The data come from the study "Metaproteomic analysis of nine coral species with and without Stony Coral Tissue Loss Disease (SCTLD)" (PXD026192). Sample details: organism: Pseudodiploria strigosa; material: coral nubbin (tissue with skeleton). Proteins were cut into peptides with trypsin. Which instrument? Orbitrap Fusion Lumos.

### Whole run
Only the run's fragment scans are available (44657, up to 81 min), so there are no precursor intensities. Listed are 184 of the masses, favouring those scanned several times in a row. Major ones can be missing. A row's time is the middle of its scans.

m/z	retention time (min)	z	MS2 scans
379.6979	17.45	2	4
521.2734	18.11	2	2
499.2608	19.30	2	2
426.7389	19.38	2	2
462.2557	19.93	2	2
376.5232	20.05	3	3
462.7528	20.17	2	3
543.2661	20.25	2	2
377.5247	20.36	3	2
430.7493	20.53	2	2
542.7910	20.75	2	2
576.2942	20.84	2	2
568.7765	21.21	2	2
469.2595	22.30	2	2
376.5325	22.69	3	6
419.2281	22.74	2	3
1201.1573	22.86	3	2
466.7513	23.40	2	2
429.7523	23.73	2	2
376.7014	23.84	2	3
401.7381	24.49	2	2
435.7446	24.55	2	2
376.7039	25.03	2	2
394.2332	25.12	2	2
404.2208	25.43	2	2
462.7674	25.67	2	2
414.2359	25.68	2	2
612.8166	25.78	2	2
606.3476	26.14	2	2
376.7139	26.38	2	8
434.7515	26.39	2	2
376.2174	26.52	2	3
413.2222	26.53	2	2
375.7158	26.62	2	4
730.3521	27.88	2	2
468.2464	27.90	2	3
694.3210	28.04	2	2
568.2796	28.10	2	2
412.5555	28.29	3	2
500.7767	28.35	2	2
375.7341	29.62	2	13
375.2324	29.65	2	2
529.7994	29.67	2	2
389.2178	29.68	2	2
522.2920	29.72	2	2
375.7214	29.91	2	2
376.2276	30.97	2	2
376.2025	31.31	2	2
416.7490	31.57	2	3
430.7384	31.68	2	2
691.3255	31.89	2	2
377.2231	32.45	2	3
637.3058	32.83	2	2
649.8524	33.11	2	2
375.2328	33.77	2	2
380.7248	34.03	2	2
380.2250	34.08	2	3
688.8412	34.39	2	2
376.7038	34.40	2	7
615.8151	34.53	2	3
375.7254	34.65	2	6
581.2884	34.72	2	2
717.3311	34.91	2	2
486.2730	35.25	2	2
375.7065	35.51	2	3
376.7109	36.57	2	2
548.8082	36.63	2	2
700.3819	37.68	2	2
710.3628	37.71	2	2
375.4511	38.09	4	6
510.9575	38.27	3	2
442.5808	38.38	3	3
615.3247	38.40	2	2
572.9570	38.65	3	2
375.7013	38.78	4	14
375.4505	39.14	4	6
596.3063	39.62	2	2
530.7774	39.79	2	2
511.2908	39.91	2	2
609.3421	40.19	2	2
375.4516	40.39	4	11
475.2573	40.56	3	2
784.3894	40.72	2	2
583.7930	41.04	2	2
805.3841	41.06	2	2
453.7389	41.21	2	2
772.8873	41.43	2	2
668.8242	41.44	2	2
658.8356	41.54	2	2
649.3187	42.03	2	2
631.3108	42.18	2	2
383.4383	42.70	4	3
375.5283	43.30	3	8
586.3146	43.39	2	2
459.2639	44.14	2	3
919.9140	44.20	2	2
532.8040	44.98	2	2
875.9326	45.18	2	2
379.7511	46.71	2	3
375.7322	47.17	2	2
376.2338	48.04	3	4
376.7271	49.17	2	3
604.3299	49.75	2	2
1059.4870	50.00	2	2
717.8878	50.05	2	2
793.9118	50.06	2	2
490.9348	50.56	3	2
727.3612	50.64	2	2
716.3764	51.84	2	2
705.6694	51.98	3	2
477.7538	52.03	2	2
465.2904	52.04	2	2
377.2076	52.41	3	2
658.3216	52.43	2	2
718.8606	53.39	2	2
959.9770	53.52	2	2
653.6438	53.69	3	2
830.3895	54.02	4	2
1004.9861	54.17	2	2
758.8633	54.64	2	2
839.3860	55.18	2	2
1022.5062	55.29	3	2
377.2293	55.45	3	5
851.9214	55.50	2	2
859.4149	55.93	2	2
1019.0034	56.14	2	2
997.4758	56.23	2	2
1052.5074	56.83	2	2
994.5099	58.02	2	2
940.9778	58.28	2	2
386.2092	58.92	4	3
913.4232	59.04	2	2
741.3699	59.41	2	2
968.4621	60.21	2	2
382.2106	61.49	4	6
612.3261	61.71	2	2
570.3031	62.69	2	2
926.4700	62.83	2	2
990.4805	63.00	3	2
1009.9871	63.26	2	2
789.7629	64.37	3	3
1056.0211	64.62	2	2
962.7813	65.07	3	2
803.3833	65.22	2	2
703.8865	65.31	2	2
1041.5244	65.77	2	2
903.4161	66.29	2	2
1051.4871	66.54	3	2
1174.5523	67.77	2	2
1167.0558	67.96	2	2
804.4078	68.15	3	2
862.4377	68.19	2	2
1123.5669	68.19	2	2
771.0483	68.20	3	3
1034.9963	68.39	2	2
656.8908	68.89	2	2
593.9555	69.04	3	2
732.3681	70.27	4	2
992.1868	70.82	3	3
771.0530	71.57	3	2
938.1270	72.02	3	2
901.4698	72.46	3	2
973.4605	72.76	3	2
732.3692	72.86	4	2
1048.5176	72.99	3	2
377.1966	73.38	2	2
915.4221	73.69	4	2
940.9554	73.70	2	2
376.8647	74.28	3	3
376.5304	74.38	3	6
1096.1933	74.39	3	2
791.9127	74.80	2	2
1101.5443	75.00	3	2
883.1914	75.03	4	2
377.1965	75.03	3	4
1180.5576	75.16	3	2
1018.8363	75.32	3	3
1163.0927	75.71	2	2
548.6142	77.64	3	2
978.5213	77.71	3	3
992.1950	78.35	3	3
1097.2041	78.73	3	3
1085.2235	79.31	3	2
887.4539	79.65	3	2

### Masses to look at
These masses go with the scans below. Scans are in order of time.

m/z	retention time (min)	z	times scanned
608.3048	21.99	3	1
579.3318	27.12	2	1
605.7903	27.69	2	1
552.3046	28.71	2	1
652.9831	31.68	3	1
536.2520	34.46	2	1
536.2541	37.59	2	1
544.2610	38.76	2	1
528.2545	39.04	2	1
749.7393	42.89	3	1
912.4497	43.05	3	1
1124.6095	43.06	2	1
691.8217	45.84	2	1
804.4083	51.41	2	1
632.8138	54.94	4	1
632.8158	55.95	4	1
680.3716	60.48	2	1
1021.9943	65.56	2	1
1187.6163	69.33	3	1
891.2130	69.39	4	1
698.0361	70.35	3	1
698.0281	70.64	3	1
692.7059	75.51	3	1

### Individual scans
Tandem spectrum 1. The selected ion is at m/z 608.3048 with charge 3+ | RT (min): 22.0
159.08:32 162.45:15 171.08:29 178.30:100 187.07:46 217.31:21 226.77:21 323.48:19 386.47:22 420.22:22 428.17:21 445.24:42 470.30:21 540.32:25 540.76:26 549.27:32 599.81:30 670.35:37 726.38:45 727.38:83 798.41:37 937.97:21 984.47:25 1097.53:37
Sequence: GEAGKP[Oxidation]GIP[Oxidation]GEAGPQGPSGK
Confidence in the match: 35%
Peak annotations: {"445.24": "y5", "670.35": "y7", "727.38": "y8", "798.41": "y9", "984.47": "y11", "1097.53": "y12", "549.27": "y12++", "187.07": "b2", "726.38": "b8", "420.22": "b9++", "540.76": "y12-NH3++", "159.08": "a2", "171.08": "int. P[Oxidation]G"}

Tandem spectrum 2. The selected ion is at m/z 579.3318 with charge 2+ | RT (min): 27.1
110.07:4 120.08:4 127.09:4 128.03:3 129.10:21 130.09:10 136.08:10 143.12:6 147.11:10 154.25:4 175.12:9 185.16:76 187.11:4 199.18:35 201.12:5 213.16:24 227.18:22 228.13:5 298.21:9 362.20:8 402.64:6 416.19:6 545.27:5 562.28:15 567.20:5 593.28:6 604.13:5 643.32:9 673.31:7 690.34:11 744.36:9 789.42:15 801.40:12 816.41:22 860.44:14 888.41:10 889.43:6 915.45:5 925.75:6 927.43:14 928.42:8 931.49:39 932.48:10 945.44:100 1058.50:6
Sequence: unidentified

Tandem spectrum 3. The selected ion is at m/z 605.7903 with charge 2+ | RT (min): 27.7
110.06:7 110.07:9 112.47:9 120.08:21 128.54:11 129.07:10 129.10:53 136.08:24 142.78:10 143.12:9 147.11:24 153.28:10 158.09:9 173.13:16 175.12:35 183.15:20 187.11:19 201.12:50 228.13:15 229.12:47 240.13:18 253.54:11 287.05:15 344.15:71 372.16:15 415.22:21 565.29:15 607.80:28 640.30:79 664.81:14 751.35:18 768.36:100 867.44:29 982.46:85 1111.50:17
Sequence: VEDVQGSFSSR
Confidence in the match: 99%
Peak annotations: {"175.12": "y1", "640.30": "y6", "768.36": "y7", "867.44": "y8", "982.46": "y9", "1111.50": "y10", "229.12": "b2", "344.15": "b3", "158.09": "y1-NH3", "201.12": "a2", "228.13": "int. VQ", "120.08": "immonium F"}

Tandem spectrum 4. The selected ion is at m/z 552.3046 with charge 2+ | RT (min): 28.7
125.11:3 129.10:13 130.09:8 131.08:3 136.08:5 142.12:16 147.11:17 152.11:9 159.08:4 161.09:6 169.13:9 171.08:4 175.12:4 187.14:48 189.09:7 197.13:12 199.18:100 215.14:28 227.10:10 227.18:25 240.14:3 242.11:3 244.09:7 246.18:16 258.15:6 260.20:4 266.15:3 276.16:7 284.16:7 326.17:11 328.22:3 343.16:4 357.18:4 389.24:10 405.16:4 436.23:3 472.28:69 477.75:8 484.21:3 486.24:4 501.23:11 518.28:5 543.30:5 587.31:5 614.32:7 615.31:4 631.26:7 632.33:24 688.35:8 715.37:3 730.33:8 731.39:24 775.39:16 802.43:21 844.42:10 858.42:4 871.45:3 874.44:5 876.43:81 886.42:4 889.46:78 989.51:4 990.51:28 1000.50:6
Sequence: LTSAVNEIEK
Confidence in the match: 99%
Peak annotations: {"147.11": "y1", "276.16": "y2", "389.24": "y3", "518.28": "y4", "632.33": "y5", "731.39": "y6", "802.43": "y7", "889.46": "y8", "990.51": "y9", "215.14": "b2", "472.28": "b5", "129.10": "y1-H2O", "130.09": "y1-NH3", "258.15": "y2-H2O", "614.32": "y5-H2O", "615.31": "y5-NH3", "871.45": "y8-H2O", "436.23": "y8-H2O++", "197.13": "b2-H2O", "284.16": "b3-H2O", "187.14": "a2", "543.30": "p-H2O++", "131.08": "int. SA-CO", "159.08": "int. SA", "161.09": "int. TS-CO", "171.08": "int. TS-H2O", "189.09": "int. TS", "244.09": "int. NE", "343.16": "int. VNE", "357.18": "int. NEI"}

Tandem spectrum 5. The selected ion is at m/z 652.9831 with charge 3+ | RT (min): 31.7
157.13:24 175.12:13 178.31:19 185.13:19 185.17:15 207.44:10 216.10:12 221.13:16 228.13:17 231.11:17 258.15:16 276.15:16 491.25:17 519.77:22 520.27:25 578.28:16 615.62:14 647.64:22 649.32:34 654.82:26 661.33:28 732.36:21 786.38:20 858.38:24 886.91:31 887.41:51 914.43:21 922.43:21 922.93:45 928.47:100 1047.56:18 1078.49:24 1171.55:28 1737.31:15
Sequence: LADELRSEQEHASSQEK
Confidence in the match: 90%
Peak annotations: {"276.15": "y2", "491.25": "y4", "578.28": "y5", "649.32": "y6", "786.38": "y7", "886.91": "y15++", "922.43": "y16++", "185.13": "b2", "1171.55": "b10", "654.82": "b11++", "258.15": "y2-H2O", "157.13": "a2", "887.41": "y15++ 13C"}

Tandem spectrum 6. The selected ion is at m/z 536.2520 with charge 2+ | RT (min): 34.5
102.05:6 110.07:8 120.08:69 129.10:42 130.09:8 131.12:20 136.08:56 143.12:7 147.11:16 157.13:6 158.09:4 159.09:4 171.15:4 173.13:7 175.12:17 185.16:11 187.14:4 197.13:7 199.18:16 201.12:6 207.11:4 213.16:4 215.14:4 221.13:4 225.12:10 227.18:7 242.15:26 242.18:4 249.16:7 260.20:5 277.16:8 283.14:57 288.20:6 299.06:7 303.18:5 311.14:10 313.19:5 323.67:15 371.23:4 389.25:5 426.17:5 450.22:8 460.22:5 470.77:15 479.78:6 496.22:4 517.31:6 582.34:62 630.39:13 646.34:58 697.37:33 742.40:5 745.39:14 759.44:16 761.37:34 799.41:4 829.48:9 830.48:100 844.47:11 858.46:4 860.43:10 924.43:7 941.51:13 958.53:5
Sequence: FYDPVM[Oxidation]GAR
Confidence in the match: 99%
Peak annotations: {"175.12": "y1", "303.18": "y3", "450.22": "y4", "646.34": "y6", "323.67": "y6++", "761.37": "y7", "924.43": "y8", "311.14": "b2", "426.17": "b3", "158.09": "y1-NH3", "582.34": "y6-CH4SO", "697.37": "y7-CH4SO", "860.43": "y8-CH4SO", "283.14": "a2", "120.08": "immonium F", "136.08": "immonium Y"}

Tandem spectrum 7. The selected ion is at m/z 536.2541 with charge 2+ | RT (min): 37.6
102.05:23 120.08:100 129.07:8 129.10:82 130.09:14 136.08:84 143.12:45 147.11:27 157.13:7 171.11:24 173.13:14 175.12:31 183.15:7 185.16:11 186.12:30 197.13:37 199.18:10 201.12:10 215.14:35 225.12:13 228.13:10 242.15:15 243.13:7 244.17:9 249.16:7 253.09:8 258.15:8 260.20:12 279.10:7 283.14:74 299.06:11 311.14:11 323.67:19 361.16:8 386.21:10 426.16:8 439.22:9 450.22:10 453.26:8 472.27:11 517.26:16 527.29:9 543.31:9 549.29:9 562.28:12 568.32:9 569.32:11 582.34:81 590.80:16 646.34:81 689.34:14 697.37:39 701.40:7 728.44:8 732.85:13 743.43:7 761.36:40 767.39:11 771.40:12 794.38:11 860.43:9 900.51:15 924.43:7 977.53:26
The same precursor as scan 6, but 3 min later. Shared peaks include that scan's b2, b3, y1, y4, y6, y6++, y7 and y8.
Sequence: FYDPVM[Oxidation]GAR
Confidence in the match: 98%
Peak annotations: {"175.12": "y1", "450.22": "y4", "549.29": "y5", "646.34": "y6", "323.67": "y6++", "761.36": "y7", "924.43": "y8", "311.14": "b2", "426.16": "b3", "582.34": "y6-CH4SO", "697.37": "y7-CH4SO", "860.43": "y8-CH4SO", "283.14": "a2", "120.08": "immonium F", "136.08": "immonium Y"}

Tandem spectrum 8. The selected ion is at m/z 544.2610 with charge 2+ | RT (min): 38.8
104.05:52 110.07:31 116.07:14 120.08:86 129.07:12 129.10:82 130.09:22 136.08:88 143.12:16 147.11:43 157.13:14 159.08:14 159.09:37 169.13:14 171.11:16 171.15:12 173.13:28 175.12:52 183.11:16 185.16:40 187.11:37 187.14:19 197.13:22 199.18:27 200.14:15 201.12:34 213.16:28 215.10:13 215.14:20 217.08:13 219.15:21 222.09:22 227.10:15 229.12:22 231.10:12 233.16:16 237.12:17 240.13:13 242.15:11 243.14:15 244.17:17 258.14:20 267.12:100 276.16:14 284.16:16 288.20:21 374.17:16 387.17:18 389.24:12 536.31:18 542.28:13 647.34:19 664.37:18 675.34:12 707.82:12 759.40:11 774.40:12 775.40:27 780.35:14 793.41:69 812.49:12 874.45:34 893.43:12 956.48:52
Sequence: MYEQFLEK
Confidence in the match: 99%
Peak annotations: {"147.11": "y1", "276.16": "y2", "389.24": "y3", "536.31": "y4", "664.37": "y5", "793.41": "y6", "956.48": "y7", "129.10": "y1-H2O", "130.09": "y1-NH3", "258.14": "y2-H2O", "647.34": "y5-NH3", "775.40": "y6-H2O", "267.12": "a2", "104.05": "immonium M", "120.08": "immonium F", "136.08": "immonium Y"}

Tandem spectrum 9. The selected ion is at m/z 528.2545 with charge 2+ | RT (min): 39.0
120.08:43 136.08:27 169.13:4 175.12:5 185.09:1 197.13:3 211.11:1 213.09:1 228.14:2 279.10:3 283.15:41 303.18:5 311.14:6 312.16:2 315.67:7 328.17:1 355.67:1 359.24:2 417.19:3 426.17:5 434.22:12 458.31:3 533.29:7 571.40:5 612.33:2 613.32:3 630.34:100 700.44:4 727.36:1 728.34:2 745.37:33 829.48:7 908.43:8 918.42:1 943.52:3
Against scan 6, the neutral mass is about 15.99 Da lighter. Recurring here: scan 6's b2, b3, y1 and y3. Moved by the same mass, divided by the ion's charge: that scan's y4 to 434.22, y6 to 630.34, y6++ to 315.67, y7 to 745.37, y8 to 908.43.
Sequence: FYDPVMGAR
Confidence in the match: 99%
Peak annotations: {"175.12": "y1", "303.18": "y3", "434.22": "y4", "533.29": "y5", "630.34": "y6", "315.67": "y6++", "745.37": "y7", "908.43": "y8", "311.14": "b2", "426.17": "b3", "417.19": "y4-NH3", "613.32": "y6-NH3", "727.36": "y7-H2O", "728.34": "y7-NH3", "283.15": "a2", "169.13": "int. PV-CO", "185.09": "int. DP-CO", "197.13": "int. PV", "213.09": "int. DP", "279.10": "int. YD", "312.16": "int. DPV", "328.17": "int. PVM", "120.08": "immonium F", "136.08": "immonium Y"}

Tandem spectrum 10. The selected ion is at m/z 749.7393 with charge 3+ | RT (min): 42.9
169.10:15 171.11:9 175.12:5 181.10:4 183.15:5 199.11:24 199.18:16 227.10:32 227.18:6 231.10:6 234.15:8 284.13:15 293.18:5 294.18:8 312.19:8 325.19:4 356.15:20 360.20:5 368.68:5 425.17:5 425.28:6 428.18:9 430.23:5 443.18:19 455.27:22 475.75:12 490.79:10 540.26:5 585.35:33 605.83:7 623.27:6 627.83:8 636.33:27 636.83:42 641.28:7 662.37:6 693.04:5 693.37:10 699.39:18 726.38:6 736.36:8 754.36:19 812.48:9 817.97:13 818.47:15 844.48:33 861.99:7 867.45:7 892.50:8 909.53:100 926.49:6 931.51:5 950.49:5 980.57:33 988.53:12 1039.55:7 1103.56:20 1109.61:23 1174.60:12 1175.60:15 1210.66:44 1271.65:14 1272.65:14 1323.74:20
Sequence: VAPEESPTLLTEAPLNPKANR
Confidence in the match: 99%
Peak annotations: {"175.12": "y1", "360.20": "y3", "585.35": "y5", "293.18": "y5++", "699.39": "y6", "812.48": "y7", "909.53": "y8", "455.27": "y8++", "980.57": "y9", "490.79": "y9++", "1109.61": "y10", "1210.66": "y11", "605.83": "y11++", "1323.74": "y12", "662.37": "y12++", "817.97": "y15++", "693.04": "y19+++", "171.11": "b2", "892.50": "y8-NH3", "169.10": "int. AP", "181.10": "int. PT-H2O", "199.11": "int. PT", "199.18": "int. LL-CO", "227.10": "int. PE", "227.18": "int. LL", "231.10": "int. TE", "294.18": "int. PTL-H2O", "312.19": "int. PTL", "325.19": "int. PLN", "356.15": "int. PEE", "425.28": "int. PTLL", "443.18": "int. PEES", "641.28": "int. PEESPT", "693.37": "y19+++ 13C", "818.47": "y15++ 13C"}

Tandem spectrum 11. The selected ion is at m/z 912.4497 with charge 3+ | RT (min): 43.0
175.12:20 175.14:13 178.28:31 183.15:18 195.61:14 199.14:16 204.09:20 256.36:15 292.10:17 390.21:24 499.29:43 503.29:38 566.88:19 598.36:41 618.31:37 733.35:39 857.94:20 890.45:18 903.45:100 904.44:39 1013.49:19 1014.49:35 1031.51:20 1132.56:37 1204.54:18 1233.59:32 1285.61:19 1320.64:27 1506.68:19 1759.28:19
Sequence: VDKGVVPLM[Oxidation]GSEGESTTQGLDDLSQR as its M+1 isotope
Confidence in the match: 70%
Competing matches: VDKGVVP[Oxidation]LMGSEGESTTQGLDDLSQR as its M+1 isotope (25%)
Peak annotations, assuming the first: {"175.12": "y1", "390.21": "y3", "195.61": "y3++", "503.29": "y4", "618.31": "y5", "733.35": "y6", "903.45": "y8", "1031.51": "y9", "1132.56": "y10", "1233.59": "y11", "1320.64": "y12", "1506.68": "y14", "499.29": "b5", "598.36": "b6", "1013.49": "y9-H2O", "1014.49": "y9-NH3", "292.10": "int. M[Oxidation]GS"}

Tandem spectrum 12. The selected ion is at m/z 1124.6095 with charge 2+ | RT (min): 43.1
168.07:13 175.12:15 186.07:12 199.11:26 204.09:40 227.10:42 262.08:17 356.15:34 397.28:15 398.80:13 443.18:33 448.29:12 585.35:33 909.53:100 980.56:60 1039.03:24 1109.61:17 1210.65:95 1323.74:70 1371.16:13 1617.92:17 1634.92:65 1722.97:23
Sequence: VAPEESPTLLTEAPLNPKANR as its M+1 isotope
Confidence in the match: 90%
Peak annotations: {"175.12": "y1", "585.35": "y5", "909.53": "y8", "980.56": "y9", "1109.61": "y10", "1210.65": "y11", "1323.74": "y12", "1634.92": "y15", "1039.03": "y19++", "1617.92": "y15-NH3", "199.11": "int. PT", "227.10": "int. PE", "356.15": "int. PEE", "443.18": "int. PEES"}

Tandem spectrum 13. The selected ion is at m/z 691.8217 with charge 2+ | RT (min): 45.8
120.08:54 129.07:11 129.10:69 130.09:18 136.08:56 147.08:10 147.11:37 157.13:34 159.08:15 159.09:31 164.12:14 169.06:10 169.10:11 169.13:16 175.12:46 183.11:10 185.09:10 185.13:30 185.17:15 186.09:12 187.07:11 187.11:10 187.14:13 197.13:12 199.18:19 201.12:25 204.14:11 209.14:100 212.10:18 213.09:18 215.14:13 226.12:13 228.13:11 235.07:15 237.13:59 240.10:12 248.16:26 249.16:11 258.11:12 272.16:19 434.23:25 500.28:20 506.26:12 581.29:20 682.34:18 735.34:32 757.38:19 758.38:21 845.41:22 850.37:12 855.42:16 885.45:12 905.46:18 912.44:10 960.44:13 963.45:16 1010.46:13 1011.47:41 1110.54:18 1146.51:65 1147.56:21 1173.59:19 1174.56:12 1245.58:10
Sequence: HVWDYTFGETK
Confidence in the match: 99%
Peak annotations: {"147.11": "y1", "248.16": "y2", "434.23": "y4", "581.29": "y5", "682.34": "y6", "845.41": "y7", "960.44": "y8", "1146.51": "y9", "1245.58": "y10", "237.13": "b2", "129.10": "y1-H2O", "130.09": "y1-NH3", "209.14": "a2", "120.08": "immonium F", "136.08": "immonium Y", "159.09": "immonium W"}

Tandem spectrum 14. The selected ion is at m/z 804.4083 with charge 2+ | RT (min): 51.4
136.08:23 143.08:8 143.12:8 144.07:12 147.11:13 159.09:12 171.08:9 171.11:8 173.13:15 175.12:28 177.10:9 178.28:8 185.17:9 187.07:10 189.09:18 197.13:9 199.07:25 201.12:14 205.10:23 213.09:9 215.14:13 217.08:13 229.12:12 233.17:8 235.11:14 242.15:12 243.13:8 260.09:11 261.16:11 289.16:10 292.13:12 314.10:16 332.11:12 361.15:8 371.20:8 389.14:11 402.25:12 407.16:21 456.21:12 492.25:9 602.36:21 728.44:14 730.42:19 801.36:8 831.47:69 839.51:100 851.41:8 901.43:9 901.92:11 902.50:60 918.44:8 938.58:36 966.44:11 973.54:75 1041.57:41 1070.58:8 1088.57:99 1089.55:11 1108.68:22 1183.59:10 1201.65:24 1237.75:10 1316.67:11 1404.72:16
Sequence: FGSDLDAATQSLLNR
Confidence in the match: 99%
Peak annotations: {"175.12": "y1", "289.16": "y2", "402.25": "y3", "602.36": "y5", "730.42": "y6", "831.47": "y7", "902.50": "y8", "973.54": "y9", "1088.57": "y10", "1201.65": "y11", "1316.67": "y12", "205.10": "b2", "292.13": "b3", "407.16": "b4", "389.14": "b4-H2O", "177.10": "a2", "143.08": "int. AA", "173.13": "int. SL-CO", "187.07": "int. DA", "201.12": "int. SL", "229.12": "int. DL", "260.09": "int. GSD"}

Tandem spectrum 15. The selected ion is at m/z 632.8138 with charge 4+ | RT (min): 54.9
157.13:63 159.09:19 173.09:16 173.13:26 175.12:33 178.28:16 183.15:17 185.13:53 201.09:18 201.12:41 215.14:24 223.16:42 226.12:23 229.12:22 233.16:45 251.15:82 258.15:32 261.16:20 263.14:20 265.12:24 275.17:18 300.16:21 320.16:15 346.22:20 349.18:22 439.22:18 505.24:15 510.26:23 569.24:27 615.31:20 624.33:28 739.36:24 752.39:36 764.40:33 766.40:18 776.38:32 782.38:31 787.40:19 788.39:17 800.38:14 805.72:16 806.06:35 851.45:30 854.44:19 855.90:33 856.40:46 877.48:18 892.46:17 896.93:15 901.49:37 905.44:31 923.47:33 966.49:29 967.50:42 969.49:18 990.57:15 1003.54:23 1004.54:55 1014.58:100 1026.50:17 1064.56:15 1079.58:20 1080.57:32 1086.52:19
Sequence: IAEYNKVTQEYEHNKELYEK
Confidence in the match: 90%
Peak annotations: {"439.22": "y3", "923.47": "y7", "855.90": "y13++", "905.44": "y14++", "969.49": "y15++", "1026.50": "y16++", "805.72": "y19+++", "185.13": "b2", "258.15": "y2-H2O", "896.93": "y14-NH3++", "901.49": "b8-H2O", "157.13": "a2", "806.06": "y19+++ 13C", "856.40": "y13++ 13C"}

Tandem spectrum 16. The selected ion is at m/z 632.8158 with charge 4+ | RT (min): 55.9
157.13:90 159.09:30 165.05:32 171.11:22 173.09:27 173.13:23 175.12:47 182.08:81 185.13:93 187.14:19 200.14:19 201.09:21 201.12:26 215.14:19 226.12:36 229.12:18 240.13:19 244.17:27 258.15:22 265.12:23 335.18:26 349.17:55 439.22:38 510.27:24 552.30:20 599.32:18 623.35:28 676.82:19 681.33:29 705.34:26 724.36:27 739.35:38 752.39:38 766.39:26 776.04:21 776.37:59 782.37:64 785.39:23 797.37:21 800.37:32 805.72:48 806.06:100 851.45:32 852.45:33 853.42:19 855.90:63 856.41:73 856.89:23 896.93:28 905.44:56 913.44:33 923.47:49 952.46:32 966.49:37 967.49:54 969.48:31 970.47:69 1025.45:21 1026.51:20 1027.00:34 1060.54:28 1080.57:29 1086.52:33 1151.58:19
Same precursor as scan 15. The peaks in common include scan 15's b2, y3, y13++, y14++, y15++, y16++ and y19+++.
Sequence: IAEYNKVTQEYEHNKELYEK
Confidence in the match: 99%
Peak annotations: {"439.22": "y3", "552.30": "y4", "1060.54": "y8", "676.82": "y10++", "855.90": "y13++", "905.44": "y14++", "969.48": "y15++", "1026.51": "y16++", "805.72": "y19+++", "185.13": "b2", "258.15": "y2-H2O", "896.93": "y14-NH3++", "157.13": "a2", "806.06": "y19+++ 13C", "856.41": "y13++ 13C"}

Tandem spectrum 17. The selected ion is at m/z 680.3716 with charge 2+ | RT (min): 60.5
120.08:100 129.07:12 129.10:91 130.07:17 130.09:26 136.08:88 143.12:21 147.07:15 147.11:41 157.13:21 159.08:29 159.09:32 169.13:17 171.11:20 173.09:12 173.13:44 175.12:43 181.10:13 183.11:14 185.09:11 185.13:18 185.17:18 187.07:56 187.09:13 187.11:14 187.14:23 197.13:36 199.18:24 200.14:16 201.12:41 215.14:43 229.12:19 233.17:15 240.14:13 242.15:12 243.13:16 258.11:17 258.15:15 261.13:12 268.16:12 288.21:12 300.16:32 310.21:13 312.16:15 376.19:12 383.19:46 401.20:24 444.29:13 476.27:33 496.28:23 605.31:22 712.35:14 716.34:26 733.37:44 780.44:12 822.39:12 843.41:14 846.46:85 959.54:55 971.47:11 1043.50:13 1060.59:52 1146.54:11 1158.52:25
Sequence: DALTLIQESIEK
Confidence in the match: 99%
Peak annotations: {"147.11": "y1", "476.27": "y4", "605.31": "y5", "733.37": "y6", "846.46": "y7", "959.54": "y8", "1060.59": "y9", "187.07": "b2", "300.16": "b3", "401.20": "b4", "129.10": "y1-H2O", "130.09": "y1-NH3", "258.15": "y2-H2O", "716.34": "y6-NH3", "383.19": "b4-H2O", "496.28": "b5-H2O", "159.08": "a2"}

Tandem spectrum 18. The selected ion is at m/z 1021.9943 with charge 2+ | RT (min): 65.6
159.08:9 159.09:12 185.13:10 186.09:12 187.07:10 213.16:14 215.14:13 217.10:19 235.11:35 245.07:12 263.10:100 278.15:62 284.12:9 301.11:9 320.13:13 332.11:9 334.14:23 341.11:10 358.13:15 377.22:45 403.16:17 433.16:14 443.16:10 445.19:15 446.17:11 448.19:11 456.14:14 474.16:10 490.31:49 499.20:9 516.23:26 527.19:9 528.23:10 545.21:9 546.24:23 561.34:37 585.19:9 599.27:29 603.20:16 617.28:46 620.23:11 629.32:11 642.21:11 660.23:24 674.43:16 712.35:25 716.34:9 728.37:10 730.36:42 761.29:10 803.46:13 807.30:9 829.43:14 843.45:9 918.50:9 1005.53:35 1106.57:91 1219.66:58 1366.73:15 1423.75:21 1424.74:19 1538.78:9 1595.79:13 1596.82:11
Sequence: FDQSGDGFITGDELALVMK
Confidence in the match: 90%
Peak annotations: {"278.15": "y2", "377.22": "y3", "490.31": "y4", "561.34": "y5", "674.43": "y6", "803.46": "y7", "918.50": "y8", "263.10": "b2", "235.11": "a2", "320.13": "int. DGF"}

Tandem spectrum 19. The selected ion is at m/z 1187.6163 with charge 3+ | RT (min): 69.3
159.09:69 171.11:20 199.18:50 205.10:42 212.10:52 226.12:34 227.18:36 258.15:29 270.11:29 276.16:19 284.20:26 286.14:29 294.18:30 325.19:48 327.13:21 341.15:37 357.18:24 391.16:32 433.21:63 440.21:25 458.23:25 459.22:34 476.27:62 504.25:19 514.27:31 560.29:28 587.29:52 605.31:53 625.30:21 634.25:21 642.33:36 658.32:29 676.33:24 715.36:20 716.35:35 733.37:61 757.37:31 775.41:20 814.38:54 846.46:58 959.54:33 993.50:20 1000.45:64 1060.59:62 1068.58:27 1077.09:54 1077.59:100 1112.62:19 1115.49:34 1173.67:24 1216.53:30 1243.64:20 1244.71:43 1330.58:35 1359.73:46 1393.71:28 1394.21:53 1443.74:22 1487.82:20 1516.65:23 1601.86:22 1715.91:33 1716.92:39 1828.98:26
Compared with scan 17, this peptide measures about 2201.10 Da heavier. Shared peaks include scan 17's y4, y5, y6, y7, y8 and y9.
Sequence: FGLDATAVGDEGGFAPNILNNKDALTLIQESIEK
Confidence in the match: 99%
Peak annotations: {"276.16": "y2", "476.27": "y4", "605.31": "y5", "733.37": "y6", "846.46": "y7", "959.54": "y8", "1060.59": "y9", "1173.67": "y10", "1244.71": "y11", "1359.73": "y12", "1487.82": "y13", "1601.86": "y14", "1715.91": "y15", "1828.98": "y16", "1077.09": "y19++", "1112.62": "y20++", "1393.71": "y26++", "205.10": "b2", "433.21": "b4", "504.25": "b5", "676.33": "b7", "775.41": "b8", "258.15": "y2-H2O", "715.36": "y6-H2O", "716.35": "y6-NH3", "1068.58": "y19-NH3++", "587.29": "b6-H2O", "658.32": "b7-H2O", "757.37": "b8-H2O", "1115.49": "b12-H2O", "171.11": "int. GL", "199.18": "int. IL-CO", "212.10": "int. PN", "227.18": "int. IL", "286.14": "int. GLD", "325.19": "int. PNI", "391.16": "int. EGGF", "1077.59": "y19++ 13C", "1394.21": "y26++ 13C", "1716.92": "y15 13C"}

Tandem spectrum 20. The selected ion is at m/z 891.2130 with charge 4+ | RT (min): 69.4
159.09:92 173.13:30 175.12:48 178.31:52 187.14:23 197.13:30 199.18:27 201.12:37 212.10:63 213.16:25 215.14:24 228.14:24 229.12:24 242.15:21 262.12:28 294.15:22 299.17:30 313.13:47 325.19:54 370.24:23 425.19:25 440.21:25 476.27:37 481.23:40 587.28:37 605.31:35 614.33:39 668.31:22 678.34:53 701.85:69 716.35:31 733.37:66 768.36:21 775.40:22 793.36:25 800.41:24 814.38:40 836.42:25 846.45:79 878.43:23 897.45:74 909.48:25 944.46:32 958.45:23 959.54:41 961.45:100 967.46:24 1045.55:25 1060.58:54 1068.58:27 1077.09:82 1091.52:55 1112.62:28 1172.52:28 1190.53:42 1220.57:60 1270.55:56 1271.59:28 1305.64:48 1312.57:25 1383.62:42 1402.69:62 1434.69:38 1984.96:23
Sequence: FGLDATAVGDEGGFAPNILNNKDALTLIQESIEK as its M+1 isotope
Confidence in the match: 90%
Peak annotations: {"476.27": "y4", "605.31": "y5", "733.37": "y6", "846.45": "y7", "959.54": "y8", "1060.58": "y9", "1077.09": "y19++", "1112.62": "y20++", "775.40": "b8", "1190.53": "b13", "1068.58": "y19-NH3++", "587.28": "b6-H2O", "1172.52": "b13-H2O", "228.14": "int. AVG", "262.12": "int. GGF", "325.19": "int. PNI"}

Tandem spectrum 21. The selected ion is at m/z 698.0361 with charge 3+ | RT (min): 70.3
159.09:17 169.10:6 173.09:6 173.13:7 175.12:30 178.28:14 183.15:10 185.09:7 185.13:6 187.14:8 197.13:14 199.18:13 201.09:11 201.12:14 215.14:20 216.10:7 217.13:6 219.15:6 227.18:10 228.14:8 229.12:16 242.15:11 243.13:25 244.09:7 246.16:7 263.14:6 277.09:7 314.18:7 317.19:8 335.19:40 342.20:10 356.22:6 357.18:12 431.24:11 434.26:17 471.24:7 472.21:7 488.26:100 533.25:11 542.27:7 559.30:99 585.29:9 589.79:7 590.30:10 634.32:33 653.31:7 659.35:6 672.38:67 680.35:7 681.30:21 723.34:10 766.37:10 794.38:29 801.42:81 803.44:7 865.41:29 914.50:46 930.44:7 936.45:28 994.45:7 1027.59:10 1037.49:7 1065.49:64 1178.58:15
Sequence: AAVM[Oxidation]EYLAAEILELAGNAAR
Confidence in the match: 99%
Peak annotations: {"175.12": "y1", "246.16": "y2", "317.19": "y3", "431.24": "y4", "488.26": "y5", "559.30": "y6", "672.38": "y7", "801.42": "y8", "914.50": "y9", "1027.59": "y10", "242.15": "b3", "681.30": "b6", "794.38": "b7", "865.41": "b8", "936.45": "b9", "1065.49": "b10", "1178.58": "b11", "471.24": "y5-NH3", "542.27": "y6-NH3", "173.09": "int. AE-CO", "185.13": "int. LA", "199.18": "int. IL-CO", "201.09": "int. AE", "215.14": "int. EI-CO", "227.18": "int. IL", "243.13": "int. EI", "277.09": "int. M[Oxidation]E"}

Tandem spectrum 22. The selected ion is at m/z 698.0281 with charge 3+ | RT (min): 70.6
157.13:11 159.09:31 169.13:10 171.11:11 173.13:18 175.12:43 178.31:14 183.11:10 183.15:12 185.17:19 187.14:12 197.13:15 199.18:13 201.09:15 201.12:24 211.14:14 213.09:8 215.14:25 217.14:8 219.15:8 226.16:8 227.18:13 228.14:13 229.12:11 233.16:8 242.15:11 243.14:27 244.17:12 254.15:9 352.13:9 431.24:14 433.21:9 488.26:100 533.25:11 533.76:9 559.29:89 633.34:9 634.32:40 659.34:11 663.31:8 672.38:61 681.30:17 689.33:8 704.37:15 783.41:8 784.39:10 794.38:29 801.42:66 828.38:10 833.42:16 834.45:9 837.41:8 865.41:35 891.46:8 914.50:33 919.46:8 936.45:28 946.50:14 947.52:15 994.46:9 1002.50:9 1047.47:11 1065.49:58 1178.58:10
Same precursor as scan 21 and at about the same time. Shared peaks include scan 21's b11, y1, y4, y5, y6, y7, y8 and y9.
Sequence: AAVM[Oxidation]EYLAAEILELAGNAAR
Confidence in the match: 99%
Peak annotations: {"175.12": "y1", "431.24": "y4", "488.26": "y5", "559.29": "y6", "672.38": "y7", "801.42": "y8", "914.50": "y9", "242.15": "b3", "681.30": "b6", "794.38": "b7", "865.41": "b8", "936.45": "b9", "1065.49": "b10", "1178.58": "b11", "783.41": "y8-H2O", "784.39": "y8-NH3", "1002.50": "y19-NH3++", "171.11": "int. AV", "199.18": "int. IL-CO", "201.09": "int. AE", "215.14": "int. EI-CO", "227.18": "int. IL", "243.14": "int. EI"}

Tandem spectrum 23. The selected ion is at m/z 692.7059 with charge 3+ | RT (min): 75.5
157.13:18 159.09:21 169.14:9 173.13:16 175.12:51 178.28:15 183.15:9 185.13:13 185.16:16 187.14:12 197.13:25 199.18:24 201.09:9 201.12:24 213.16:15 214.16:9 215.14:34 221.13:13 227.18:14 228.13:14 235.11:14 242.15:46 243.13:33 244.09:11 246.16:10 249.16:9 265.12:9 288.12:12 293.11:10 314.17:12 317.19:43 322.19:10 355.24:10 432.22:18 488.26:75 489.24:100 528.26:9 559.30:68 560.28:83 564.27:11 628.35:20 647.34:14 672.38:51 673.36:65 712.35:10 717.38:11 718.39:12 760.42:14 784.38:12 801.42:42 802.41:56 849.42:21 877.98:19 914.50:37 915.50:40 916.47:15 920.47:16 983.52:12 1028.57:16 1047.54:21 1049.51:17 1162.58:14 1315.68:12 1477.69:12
Compared with scan 22, the neutral mass is about 15.97 Da lighter. Shared peaks include scan 22's b3, y1, y5, y6, y7, y8 and y9. Moved by the same mass: scan 22's b9 to 920.47.
Sequence: AAVMEYLAAEILELAGNAAR
Confidence in the match: 90%
Peak annotations: {"175.12": "y1", "246.16": "y2", "317.19": "y3", "488.26": "y5", "559.30": "y6", "672.38": "y7", "801.42": "y8", "914.50": "y9", "242.15": "b3", "849.42": "b8", "920.47": "b9", "1162.58": "b11", "214.16": "a3", "314.17": "int. AEI"}

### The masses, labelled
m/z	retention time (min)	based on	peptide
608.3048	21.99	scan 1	GEAGKP[Oxidation]GIP[Oxidation]GEAGPQGPSGK (only a guess)
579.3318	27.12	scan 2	unassigned
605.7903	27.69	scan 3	VEDVQGSFSSR
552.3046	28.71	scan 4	LTSAVNEIEK
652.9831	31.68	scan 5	LADELRSEQEHASSQEK
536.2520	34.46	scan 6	FYDPVM[Oxidation]GAR
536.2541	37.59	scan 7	FYDPVM[Oxidation]GAR
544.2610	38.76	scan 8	MYEQFLEK
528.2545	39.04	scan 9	FYDPVMGAR
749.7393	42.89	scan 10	VAPEESPTLLTEAPLNPKANR
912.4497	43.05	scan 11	VDKGVVPLM[Oxidation]GSEGESTTQGLDDLSQR as its M+1 isotope (site uncertain)
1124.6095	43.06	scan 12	VAPEESPTLLTEAPLNPKANR as its M+1 isotope
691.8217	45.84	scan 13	HVWDYTFGETK
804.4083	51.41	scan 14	FGSDLDAATQSLLNR
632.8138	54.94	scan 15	IAEYNKVTQEYEHNKELYEK
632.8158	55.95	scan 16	IAEYNKVTQEYEHNKELYEK
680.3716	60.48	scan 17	DALTLIQESIEK
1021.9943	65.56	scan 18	FDQSGDGFITGDELALVMK
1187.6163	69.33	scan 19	FGLDATAVGDEGGFAPNILNNKDALTLIQESIEK
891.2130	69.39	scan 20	FGLDATAVGDEGGFAPNILNNKDALTLIQESIEK as its M+1 isotope
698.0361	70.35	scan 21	AAVM[Oxidation]EYLAAEILELAGNAAR
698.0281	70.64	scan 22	AAVM[Oxidation]EYLAAEILELAGNAAR
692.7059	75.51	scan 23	AAVMEYLAAEILELAGNAAR